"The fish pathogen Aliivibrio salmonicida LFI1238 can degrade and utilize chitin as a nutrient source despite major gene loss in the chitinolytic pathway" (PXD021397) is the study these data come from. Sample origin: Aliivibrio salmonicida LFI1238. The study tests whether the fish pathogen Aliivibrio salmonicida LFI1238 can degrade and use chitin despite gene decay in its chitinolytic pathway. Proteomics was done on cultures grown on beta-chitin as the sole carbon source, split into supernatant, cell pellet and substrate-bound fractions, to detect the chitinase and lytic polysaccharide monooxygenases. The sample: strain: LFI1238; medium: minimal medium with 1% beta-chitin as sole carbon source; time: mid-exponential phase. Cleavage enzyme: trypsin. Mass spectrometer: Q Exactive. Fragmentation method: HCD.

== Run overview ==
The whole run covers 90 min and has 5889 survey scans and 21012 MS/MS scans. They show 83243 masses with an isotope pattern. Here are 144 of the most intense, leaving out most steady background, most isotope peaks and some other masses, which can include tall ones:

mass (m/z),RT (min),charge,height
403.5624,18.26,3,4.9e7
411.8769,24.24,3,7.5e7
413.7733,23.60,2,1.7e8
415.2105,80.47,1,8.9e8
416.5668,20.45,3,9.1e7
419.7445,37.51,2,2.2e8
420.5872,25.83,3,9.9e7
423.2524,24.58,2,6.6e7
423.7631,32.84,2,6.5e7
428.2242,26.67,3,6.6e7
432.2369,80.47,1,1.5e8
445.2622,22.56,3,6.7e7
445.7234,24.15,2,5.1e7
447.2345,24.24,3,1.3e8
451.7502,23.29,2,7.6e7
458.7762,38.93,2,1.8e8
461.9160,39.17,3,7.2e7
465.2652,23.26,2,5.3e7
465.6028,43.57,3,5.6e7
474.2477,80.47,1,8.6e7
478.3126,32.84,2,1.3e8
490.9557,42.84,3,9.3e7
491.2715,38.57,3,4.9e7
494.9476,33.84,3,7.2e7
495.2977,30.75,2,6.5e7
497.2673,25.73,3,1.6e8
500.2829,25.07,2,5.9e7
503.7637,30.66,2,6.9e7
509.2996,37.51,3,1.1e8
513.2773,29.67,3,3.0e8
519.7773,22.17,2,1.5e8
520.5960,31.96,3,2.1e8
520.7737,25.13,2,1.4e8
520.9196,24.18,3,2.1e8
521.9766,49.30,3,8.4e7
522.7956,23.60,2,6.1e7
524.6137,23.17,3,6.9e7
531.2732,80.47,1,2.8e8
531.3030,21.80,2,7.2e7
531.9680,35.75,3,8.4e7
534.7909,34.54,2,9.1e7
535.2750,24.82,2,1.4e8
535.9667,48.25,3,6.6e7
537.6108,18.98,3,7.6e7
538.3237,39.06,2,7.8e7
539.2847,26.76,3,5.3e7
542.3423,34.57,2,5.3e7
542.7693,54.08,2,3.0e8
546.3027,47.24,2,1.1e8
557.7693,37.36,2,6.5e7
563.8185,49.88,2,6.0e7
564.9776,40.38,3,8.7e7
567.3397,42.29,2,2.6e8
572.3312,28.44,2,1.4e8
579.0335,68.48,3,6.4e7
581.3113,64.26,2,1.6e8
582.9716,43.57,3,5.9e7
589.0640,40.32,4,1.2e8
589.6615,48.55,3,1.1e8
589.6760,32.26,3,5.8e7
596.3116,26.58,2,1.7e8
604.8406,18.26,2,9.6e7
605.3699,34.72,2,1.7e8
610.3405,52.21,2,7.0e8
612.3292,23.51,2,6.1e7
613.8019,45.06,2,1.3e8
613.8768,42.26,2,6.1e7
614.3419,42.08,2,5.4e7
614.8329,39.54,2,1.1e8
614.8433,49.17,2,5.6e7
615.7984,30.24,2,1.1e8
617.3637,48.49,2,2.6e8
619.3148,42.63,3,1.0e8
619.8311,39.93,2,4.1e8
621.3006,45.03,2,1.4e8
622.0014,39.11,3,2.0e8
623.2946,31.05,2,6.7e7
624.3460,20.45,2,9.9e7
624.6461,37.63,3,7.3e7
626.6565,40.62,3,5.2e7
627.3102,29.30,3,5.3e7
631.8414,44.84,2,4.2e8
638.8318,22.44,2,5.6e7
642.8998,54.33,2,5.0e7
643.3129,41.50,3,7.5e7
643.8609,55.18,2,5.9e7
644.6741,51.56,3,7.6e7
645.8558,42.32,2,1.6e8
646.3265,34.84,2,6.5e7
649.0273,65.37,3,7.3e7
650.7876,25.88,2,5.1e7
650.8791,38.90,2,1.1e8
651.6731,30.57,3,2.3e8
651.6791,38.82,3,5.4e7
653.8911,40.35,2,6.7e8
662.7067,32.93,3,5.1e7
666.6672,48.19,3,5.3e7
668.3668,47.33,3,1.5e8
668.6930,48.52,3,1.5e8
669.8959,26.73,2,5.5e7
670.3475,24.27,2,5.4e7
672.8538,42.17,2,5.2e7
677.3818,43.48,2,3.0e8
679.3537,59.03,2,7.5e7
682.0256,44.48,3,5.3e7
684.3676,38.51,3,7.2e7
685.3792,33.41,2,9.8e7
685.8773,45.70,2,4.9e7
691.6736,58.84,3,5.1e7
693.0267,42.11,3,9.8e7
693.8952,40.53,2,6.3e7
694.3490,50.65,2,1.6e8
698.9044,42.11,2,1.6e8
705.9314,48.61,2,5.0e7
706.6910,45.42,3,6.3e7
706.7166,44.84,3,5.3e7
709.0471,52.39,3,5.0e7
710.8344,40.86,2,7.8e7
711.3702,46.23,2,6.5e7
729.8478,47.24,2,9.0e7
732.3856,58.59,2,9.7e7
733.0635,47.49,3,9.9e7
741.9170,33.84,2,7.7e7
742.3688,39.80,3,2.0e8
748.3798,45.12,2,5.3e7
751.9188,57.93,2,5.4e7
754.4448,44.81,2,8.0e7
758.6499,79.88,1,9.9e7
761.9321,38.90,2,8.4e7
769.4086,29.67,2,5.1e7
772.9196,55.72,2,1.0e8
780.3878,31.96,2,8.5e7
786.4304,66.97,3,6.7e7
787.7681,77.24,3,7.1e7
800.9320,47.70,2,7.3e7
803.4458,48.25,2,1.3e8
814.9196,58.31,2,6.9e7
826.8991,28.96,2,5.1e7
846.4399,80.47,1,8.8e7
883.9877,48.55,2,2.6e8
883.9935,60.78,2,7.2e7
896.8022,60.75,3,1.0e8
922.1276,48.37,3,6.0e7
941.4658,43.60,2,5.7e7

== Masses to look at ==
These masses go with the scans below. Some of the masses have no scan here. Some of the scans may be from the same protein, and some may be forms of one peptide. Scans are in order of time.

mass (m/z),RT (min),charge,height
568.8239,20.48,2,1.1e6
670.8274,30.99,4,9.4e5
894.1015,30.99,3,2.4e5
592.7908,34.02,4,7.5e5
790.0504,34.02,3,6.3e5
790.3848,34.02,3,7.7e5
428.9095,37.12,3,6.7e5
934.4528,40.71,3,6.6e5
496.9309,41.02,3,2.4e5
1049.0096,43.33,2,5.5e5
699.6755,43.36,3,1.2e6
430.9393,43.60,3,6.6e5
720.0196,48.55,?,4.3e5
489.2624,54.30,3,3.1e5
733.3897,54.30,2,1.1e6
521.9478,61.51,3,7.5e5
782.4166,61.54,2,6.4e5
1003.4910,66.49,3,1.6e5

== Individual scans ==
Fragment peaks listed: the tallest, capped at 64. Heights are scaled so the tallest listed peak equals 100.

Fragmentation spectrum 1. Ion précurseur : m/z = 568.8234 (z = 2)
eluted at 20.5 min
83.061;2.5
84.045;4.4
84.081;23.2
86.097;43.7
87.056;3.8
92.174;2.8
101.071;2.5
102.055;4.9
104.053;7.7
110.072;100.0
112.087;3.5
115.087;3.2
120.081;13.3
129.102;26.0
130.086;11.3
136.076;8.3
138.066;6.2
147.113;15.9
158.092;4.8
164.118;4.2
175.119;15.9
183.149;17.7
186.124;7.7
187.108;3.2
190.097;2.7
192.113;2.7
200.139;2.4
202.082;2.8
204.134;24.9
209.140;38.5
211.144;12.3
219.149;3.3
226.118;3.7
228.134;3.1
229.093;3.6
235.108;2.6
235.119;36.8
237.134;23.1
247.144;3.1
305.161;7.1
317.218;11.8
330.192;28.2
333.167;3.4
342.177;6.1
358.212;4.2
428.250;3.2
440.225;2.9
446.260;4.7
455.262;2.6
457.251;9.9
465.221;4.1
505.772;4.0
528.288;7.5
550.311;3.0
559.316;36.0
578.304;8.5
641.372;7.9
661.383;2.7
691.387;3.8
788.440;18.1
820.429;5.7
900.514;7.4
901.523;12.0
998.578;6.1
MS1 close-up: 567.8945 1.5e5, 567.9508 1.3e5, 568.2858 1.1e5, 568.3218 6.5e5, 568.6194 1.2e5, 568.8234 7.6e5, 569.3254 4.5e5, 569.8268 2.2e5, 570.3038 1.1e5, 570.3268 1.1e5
Ranked matches:
  HVNNLIELGK [very strong]
Peak labels:
imm. E-H2O: 84.045
imm. K-NH3: 84.081
imm. L/I: 86.097
imm. N: 87.056
imm. E: 102.055
imm. H: 110.072
y1-H2O: 129.102
y1-NH3: 130.086
y1: 147.113
y2-H2O: 186.124
y2-NH3: 187.108
int. NL-CO: 200.139
y2: 204.134
a2: 209.140
int. NL: 228.134
int. NN: 229.093
b2: 237.134
y3: 317.218
b3-H2O: 333.167
int. NNL: 342.177
y4-H2O: 428.250
y4: 446.260
int. NNLI: 455.262
b4: 465.221
a5: 550.311
b5: 578.304
b6: 691.387
b7: 820.429
y8: 900.514

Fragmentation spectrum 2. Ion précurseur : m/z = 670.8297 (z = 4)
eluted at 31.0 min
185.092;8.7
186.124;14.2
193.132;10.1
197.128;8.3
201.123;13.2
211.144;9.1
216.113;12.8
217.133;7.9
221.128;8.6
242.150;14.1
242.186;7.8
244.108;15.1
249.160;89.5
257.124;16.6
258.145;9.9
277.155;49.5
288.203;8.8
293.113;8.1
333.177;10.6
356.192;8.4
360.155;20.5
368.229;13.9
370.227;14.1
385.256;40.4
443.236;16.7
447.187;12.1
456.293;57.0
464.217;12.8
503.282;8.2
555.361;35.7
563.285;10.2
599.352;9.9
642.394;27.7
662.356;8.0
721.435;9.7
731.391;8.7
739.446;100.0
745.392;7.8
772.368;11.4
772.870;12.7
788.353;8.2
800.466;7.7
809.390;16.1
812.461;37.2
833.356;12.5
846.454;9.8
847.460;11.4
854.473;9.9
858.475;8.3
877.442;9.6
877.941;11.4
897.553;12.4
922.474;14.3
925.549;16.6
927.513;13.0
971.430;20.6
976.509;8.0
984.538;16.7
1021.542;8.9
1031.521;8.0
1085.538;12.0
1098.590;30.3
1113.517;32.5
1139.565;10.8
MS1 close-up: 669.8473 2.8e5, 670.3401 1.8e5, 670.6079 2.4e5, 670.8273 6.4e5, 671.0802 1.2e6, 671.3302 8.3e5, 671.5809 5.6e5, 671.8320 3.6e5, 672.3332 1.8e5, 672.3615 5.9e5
Ranked matches:
  IYIQNVDHC(cam)NTHSPFDPSVAPIR [strong]
Peak labels:
int. SP: 185.092
y3 2+: 193.132
int. PI: 211.144
int. IQ: 242.150
a2: 249.160
int. SVA: 258.145
b2: 277.155
y2: 288.203
int. IQN: 356.192
int. PFD: 360.155
y3-NH3: 368.229
y7 2+: 370.227
y3: 385.256
int. SPFD: 447.187
y4: 456.293
y5: 555.361
y6: 642.394
y7-H2O: 721.435
y7: 739.446
y8: 854.473
b16 2+: 971.430
y10: 1098.590

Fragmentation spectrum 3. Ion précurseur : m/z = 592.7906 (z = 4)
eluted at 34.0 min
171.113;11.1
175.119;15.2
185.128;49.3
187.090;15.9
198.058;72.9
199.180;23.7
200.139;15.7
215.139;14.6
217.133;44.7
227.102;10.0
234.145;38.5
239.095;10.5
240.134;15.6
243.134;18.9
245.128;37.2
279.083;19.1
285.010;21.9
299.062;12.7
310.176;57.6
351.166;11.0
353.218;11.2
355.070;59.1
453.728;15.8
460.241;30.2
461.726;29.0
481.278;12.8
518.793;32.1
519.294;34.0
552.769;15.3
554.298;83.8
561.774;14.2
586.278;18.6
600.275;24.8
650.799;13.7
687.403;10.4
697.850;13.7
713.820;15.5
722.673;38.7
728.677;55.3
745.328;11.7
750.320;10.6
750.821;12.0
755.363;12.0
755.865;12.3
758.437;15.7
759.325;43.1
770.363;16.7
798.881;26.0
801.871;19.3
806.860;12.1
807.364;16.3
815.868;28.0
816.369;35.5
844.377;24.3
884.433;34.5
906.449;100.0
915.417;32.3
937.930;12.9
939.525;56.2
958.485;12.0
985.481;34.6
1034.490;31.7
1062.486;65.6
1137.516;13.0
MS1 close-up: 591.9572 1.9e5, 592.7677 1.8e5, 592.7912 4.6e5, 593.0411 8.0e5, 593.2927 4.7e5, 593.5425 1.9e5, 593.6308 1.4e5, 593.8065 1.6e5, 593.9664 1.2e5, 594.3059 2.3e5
Ranked matches:
  ALGSEIRDGEAFHTGC(cam)IPFYK [strong]
Peak labels:
b2: 185.128
y2: 310.176
y9-H2O 2+: 552.769
y4: 554.298
y9 2+: 561.774
y19 3+: 728.677
y7: 884.433
y8: 985.481

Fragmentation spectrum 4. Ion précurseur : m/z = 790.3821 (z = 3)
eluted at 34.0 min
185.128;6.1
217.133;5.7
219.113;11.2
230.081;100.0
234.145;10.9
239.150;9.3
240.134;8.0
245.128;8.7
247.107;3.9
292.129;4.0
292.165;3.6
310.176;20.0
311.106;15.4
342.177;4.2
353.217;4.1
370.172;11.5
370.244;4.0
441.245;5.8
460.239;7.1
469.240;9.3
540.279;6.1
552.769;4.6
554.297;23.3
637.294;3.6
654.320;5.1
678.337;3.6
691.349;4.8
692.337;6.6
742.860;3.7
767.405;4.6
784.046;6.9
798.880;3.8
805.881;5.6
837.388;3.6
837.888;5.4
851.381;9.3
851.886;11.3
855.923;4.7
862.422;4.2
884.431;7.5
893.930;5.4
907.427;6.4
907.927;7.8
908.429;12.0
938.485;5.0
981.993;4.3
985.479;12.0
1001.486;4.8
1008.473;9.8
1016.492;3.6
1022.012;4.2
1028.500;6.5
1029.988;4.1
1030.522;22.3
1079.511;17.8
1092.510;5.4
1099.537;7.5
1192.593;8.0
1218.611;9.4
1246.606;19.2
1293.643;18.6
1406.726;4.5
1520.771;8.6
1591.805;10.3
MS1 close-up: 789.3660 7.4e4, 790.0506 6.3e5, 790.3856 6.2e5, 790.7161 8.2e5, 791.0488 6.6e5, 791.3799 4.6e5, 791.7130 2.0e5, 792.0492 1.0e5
Ranked matches:
  ALGSEIRDGEAFHTGC(cam)IPFYK selected as M+1 [strong]
Peak labels:
b2: 185.128
y2-H2O: 292.165
y2: 310.176
y9-H2O 2+: 552.769
y4: 554.297
b13 2+: 692.337
b14 2+: 742.860
prec-H2O 3+: 784.046
b16 2+: 851.381
b16 2+ iso1: 851.886
y7: 884.431
b17 2+: 907.927
b17 2+ iso1: 908.429
y8: 985.479
b10: 1028.500
b19 2+: 1029.988
y19 2+: 1092.510
b11: 1099.537
a12: 1218.611
b12: 1246.606

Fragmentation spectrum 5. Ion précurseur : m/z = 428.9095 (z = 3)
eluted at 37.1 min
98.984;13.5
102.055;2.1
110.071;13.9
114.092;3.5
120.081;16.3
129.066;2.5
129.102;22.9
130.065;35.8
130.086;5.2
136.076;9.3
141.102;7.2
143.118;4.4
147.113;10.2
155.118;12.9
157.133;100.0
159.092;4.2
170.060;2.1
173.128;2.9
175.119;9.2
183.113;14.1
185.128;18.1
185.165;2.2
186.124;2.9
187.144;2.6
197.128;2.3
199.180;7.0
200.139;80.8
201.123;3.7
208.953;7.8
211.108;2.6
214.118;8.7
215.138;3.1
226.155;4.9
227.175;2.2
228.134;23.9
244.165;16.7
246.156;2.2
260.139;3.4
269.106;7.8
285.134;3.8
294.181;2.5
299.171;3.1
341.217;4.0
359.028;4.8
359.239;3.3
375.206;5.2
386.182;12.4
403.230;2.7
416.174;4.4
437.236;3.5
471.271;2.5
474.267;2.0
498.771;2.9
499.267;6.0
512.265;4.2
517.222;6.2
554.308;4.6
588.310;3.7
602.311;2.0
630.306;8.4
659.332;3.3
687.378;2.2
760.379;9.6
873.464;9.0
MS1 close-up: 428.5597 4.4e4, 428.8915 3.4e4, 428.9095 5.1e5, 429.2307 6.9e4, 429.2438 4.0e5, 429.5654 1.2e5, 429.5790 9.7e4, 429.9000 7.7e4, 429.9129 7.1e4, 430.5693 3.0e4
Ranked matches:
  AINILTFHMPK [very strong]
Peak labels:
imm. H: 110.071
imm. F: 120.081
y1-H2O: 129.102
y1-NH3: 130.086
y1: 147.113
a2: 157.133
b2: 185.128
y2-H2O: 226.155
y2: 244.165
b3: 299.171
int. INI: 341.217
y3: 375.206
int. TFH: 386.182
int. FHM: 416.174
y7 2+: 437.236
int. LTFH: 499.267
y4: 512.265
int. TFHM: 517.222
y5: 659.332
y6: 760.379
y7: 873.464

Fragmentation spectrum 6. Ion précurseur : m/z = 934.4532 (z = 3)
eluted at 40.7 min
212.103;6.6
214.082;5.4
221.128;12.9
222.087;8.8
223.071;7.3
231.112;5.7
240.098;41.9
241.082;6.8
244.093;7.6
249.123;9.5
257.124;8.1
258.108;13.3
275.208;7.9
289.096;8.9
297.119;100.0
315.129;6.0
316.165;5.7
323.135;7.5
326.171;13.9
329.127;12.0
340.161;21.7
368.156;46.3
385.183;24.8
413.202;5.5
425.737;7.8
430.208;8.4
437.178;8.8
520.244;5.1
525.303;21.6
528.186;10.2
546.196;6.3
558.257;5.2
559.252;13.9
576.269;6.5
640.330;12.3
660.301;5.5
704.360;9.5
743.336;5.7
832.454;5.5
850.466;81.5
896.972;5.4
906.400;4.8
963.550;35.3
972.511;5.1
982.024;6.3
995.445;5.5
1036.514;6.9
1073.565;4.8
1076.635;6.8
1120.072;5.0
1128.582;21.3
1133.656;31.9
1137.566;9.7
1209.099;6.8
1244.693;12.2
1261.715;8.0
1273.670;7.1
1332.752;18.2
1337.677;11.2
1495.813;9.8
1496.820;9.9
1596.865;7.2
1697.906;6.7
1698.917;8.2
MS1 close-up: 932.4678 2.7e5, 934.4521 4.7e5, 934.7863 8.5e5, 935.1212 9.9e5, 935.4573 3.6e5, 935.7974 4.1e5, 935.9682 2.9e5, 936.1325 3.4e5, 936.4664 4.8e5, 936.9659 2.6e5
Ranked matches:
  EQGAC(cam)PAFNETTYAQGILPIDSYKK [very strong]
Peak labels:
b2-H2O: 240.098
b2-NH3: 241.082
int. NE: 244.093
int. QGA: 257.124
b2: 258.108
y2: 275.208
int. GAC(cam): 289.096
b3-H2O: 297.119
b3: 315.129
int. PAF: 316.165
int. PID: 326.171
int. AC(cam)P: 329.127
b4-H2O: 368.156
int. PIDS: 413.202
y7 2+: 425.737
int. PAFN: 430.208
y4: 525.303
b5-H2O: 528.186
b5: 546.196
int. PAFNE: 559.252
int. PIDSY: 576.269
y5: 640.330
int. PAFNET: 660.301
int. PIDSYK: 704.360
y7-H2O: 832.454
y7: 850.466
y8: 963.550
y9: 1076.635
y20-NH3 2+: 1120.072
y20 2+: 1128.582
y10: 1133.656
y11-NH3: 1244.693
y11: 1261.715
y12: 1332.752
y13: 1495.813
y13 iso1: 1496.820
y14: 1596.865
y15: 1697.906
y15 iso1: 1698.917

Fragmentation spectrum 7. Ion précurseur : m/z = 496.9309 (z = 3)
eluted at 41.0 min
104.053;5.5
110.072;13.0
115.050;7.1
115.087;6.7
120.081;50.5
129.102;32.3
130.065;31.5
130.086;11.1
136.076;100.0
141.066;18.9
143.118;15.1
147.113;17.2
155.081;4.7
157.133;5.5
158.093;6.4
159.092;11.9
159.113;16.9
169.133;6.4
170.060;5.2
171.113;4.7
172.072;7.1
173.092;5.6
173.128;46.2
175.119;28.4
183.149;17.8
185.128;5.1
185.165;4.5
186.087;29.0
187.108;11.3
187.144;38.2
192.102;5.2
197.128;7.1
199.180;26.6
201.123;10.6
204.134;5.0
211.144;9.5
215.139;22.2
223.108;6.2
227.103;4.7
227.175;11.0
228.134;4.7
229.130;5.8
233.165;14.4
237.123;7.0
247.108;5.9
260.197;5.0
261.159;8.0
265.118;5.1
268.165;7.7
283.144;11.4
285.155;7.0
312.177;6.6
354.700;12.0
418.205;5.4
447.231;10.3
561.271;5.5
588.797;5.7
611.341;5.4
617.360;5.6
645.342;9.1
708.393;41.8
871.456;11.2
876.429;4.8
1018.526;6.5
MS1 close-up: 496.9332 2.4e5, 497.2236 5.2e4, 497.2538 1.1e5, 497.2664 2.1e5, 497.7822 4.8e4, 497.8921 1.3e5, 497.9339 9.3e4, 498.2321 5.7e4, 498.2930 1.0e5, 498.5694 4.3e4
Ranked matches:
  GGAATLFYPIWHR [very strong]
Peak labels:
imm. H: 110.072
b2: 115.050
imm. F: 120.081
imm. Y: 136.076
a3: 158.093
imm. W: 159.092
y1: 175.119
b3: 186.087
y2: 312.177
y5 2+: 354.700
y4: 611.341
y5: 708.393
y6: 871.456
y7: 1018.526

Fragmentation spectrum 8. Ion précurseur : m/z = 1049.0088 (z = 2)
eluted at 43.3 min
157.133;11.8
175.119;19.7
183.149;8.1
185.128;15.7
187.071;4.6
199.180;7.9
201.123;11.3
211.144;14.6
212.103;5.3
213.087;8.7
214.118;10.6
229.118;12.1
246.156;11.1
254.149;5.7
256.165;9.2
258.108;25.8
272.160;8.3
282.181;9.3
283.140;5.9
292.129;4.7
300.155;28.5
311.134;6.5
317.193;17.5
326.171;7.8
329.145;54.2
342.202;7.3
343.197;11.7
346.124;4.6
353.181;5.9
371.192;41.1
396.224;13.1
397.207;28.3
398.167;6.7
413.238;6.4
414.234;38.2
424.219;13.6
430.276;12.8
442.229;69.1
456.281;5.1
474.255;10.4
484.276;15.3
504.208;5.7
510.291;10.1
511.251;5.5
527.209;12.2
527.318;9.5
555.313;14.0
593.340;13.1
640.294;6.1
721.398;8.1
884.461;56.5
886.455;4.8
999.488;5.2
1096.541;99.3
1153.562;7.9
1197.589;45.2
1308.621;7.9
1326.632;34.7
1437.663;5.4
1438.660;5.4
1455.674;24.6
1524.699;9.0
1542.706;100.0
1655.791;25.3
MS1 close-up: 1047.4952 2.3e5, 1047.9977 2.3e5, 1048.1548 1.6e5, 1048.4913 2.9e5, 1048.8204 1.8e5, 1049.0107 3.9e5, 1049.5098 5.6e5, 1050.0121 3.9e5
Ranked matches:
  AAADLISEETPDYQYLAAR [very strong]
Peak labels:
int. LA-CO: 157.133
y1: 175.119
int. LA: 185.128
int. AD: 187.071
int. IS: 201.123
int. PD: 213.087
b3: 214.118
int. DL: 229.118
y2: 246.156
int. LAA: 256.165
int. AAD: 258.108
int. YQ: 292.129
int. ADL: 300.155
b4-H2O: 311.134
y3: 317.193
b4: 329.145
int. DLI: 342.202
int. SEE: 346.124
int. AADL: 371.192
int. ADLI: 413.238
a5: 414.234
b5-H2O: 424.219
y4: 430.276
b5: 442.229
int. PDYQ: 504.208
a6: 527.318
b6: 555.313
y5: 593.340
y6: 721.398
y7: 884.461
y8: 999.488
y9: 1096.541
y10: 1197.589
y11-H2O: 1308.621
y11: 1326.632
y12-H2O: 1437.663
y12-NH3: 1438.660
y12: 1455.674
y13-H2O: 1524.699
y13: 1542.706
y14: 1655.791

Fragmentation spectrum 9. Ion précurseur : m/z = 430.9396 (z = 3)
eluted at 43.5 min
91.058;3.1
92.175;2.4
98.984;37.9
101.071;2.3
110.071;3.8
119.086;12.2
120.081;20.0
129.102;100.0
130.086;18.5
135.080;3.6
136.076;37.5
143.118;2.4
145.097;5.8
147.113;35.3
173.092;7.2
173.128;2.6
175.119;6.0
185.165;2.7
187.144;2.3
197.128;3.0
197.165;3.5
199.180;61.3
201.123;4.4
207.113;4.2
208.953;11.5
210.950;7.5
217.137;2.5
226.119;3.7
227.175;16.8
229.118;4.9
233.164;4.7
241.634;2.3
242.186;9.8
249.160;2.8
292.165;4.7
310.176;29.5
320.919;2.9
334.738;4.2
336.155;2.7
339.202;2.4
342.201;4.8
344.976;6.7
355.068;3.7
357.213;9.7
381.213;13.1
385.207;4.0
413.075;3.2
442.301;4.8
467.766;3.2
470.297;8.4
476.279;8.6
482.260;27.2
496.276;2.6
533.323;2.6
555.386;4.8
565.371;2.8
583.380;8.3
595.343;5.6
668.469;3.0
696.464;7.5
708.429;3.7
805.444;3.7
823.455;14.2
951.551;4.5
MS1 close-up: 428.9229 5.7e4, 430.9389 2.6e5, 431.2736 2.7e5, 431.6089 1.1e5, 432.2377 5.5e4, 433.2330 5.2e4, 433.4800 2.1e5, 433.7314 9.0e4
Ranked matches:
  LLLKDLLTAYK [very strong]
Peak labels:
y1-H2O: 129.102
y1-NH3: 130.086
imm. Y: 136.076
int. TA-CO: 145.097
y1: 147.113
int. TA: 173.092
a2: 199.180
int. DL-CO: 201.123
b2: 227.175
int. DL: 229.118
y4 2+: 241.634
int. LK: 242.186
y2-H2O: 292.165
y2: 310.176
int. TAY: 336.155
int. DLL: 342.201
int. LKD: 357.213
y3: 381.213
y8-NH3 2+: 467.766
int. LLKD: 470.297
y8 2+: 476.279
y4: 482.260
a5: 555.386
b5-H2O: 565.371
b5: 583.380
y5: 595.343
a6: 668.469
b6: 696.464
y6: 708.429
y7-H2O: 805.444
y7: 823.455
y8: 951.551

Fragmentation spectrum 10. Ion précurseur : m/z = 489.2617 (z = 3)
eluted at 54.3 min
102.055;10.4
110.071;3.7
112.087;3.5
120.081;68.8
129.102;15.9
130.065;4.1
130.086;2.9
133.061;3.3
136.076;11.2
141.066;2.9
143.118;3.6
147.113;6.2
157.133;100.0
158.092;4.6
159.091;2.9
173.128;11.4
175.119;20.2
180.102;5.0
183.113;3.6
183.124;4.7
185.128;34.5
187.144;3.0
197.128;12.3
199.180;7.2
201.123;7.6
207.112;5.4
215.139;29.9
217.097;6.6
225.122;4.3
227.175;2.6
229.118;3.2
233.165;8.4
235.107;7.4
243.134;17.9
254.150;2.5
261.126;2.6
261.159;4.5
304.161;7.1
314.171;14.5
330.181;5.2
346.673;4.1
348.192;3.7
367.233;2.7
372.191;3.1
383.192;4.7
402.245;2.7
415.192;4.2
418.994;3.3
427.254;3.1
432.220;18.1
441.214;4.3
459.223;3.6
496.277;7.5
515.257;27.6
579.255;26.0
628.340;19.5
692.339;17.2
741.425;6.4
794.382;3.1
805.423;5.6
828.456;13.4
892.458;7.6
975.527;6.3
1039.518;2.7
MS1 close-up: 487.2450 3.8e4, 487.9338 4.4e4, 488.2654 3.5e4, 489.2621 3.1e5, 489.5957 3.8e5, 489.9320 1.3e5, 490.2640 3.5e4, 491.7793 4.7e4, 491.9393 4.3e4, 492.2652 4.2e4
Ranked matches:
  AIELFSLLM(ox)QER [very strong]
Peak labels:
imm. E: 102.055
imm. R-NH3: 112.087
imm. F: 120.081
a2: 157.133
y1-NH3: 158.092
int. SL-CO: 173.128
y1: 175.119
int. SL-H2O: 183.113
b2: 185.128
int. LL-CO: 199.180
int. SL: 201.123
int. FS-CO: 207.112
int. IE-CO: 215.139
int. FS-H2O: 217.097
int. IE-H2O: 225.122
int. LL: 227.175
int. LF-CO: 233.165
int. FS: 235.107
int. IE: 243.134
int. LM(ox): 261.126
int. LF: 261.159
y2: 304.161
b3: 314.171
int. LFS-H2O: 330.181
y5 2+: 346.673
int. LFS: 348.192
y3-NH3: 415.192
b4: 427.254
y3: 432.220
y4-CH4SO: 515.257
y4: 579.255
y5-CH4SO: 628.340
y5: 692.339
y6-CH4SO: 741.425
y6: 805.423
y7-CH4SO: 828.456
y7: 892.458
y8-CH4SO: 975.527
y8: 1039.518

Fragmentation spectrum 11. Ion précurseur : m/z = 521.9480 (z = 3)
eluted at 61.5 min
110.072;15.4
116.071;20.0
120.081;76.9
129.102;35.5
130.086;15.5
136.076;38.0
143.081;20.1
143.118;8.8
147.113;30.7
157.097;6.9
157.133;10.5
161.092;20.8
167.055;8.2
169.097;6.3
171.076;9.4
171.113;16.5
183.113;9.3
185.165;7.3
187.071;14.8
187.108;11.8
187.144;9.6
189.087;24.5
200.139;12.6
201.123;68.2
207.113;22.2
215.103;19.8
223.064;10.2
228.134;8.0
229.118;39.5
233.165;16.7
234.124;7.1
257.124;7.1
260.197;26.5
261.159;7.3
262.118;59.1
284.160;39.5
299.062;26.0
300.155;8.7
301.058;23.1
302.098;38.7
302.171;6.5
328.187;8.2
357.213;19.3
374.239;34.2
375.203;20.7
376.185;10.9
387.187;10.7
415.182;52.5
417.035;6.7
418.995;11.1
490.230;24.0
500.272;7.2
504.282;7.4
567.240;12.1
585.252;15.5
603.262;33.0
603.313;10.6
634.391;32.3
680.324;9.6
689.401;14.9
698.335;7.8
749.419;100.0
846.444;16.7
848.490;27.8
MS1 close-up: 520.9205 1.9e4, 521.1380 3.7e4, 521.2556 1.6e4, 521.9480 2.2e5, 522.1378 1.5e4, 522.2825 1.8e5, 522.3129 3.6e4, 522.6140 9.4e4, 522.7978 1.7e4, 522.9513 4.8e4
Ranked matches:
  STIGEDIVDIFNIK [very strong]
Peak labels:
imm. F: 120.081
y1-H2O: 129.102
y1-NH3: 130.086
int. IG-CO: 143.118
y1: 147.113
a2: 161.092
b2-H2O: 171.076
int. IG: 171.113
int. GE: 187.071
int. VD-CO: 187.108
b2: 189.087
int. NI-CO: 200.139
int. DI-CO: 201.123
int. VD: 215.103
int. NI: 228.134
int. DI: 229.118
int. FN-CO: 234.124
y2: 260.197
y4 2+: 261.159
int. FN: 262.118
b3-H2O: 284.160
int. IGE: 300.155
int. GED: 302.098
b3: 302.171
int. DIV: 328.187
y3-NH3: 357.213
y3: 374.239
int. IFN: 375.203
int. DIF: 376.185
int. IGED: 415.182
int. DIFN: 490.230
y4-NH3: 504.282
b6-H2O: 585.252
b6: 603.262
y5: 634.391
b7-H2O: 698.335
y6: 749.419
y7: 848.490

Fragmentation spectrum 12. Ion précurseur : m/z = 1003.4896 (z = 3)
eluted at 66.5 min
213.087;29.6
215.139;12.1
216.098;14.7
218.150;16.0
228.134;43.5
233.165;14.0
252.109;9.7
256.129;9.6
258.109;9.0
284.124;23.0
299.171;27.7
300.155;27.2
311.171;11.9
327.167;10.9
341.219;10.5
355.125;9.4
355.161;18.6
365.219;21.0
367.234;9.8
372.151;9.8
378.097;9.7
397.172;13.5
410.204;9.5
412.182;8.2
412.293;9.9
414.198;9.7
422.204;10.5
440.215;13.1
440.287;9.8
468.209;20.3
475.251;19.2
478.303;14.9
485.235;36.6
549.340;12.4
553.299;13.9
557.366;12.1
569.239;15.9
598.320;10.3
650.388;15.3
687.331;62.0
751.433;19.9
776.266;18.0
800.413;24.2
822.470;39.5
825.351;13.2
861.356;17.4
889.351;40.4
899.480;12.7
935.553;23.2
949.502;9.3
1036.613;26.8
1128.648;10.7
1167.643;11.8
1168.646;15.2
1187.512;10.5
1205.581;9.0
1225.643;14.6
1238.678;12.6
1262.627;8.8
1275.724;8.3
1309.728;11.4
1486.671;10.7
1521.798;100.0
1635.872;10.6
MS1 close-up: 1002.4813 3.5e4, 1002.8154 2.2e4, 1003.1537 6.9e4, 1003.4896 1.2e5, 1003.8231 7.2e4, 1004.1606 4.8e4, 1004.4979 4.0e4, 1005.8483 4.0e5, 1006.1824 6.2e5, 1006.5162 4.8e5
Ranked matches: unidentified

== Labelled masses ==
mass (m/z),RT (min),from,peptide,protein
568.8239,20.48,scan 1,HVNNLIELGK,nrdA
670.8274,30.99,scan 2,IYIQNVDHC(cam)NTHSPFDPSVAPIR,nrdA
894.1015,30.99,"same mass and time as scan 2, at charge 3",IYIQNVDHC(cam)NTHSPFDPSVAPIR,nrdA
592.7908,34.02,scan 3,ALGSEIRDGEAFHTGC(cam)IPFYK,nrdA
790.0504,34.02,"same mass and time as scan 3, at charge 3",ALGSEIRDGEAFHTGC(cam)IPFYK,nrdA
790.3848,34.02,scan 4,ALGSEIRDGEAFHTGC(cam)IPFYK selected as M+1,nrdA
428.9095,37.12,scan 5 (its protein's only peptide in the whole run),AINILTFHMPK,Isopentenyl-diphosphate delta-isomerase (B6ERL4) (rests on one peptide)
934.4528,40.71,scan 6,EQGAC(cam)PAFNETTYAQGILPIDSYKK,nrdA
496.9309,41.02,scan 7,GGAATLFYPIWHR,nrdA
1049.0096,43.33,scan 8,AAADLISEETPDYQYLAAR,nrdA
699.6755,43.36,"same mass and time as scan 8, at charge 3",AAADLISEETPDYQYLAAR,nrdA
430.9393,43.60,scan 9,LLLKDLLTAYK,nrdA
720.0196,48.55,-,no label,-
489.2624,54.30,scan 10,AIELFSLLM(ox)QER,nrdA
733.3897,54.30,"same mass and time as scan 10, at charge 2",AIELFSLLM(ox)QER,nrdA
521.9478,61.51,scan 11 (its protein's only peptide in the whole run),STIGEDIVDIFNIK,fldB (rests on one peptide)
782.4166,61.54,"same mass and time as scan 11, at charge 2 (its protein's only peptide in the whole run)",STIGEDIVDIFNIK,fldB (rests on one peptide)
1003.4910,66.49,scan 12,no label,-

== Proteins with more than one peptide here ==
- Scans 1, 2, 3, 4, 6, 7, 8, 9 and 10: 8 peptides of Ribonucleoside-diphosphate reductase (nrdA, B6EN43). These scans cover residues 65-83, 105-114, 263-283, 299-311, 395-406, 412-434, 561-585 and 713-723 of its 758 residues.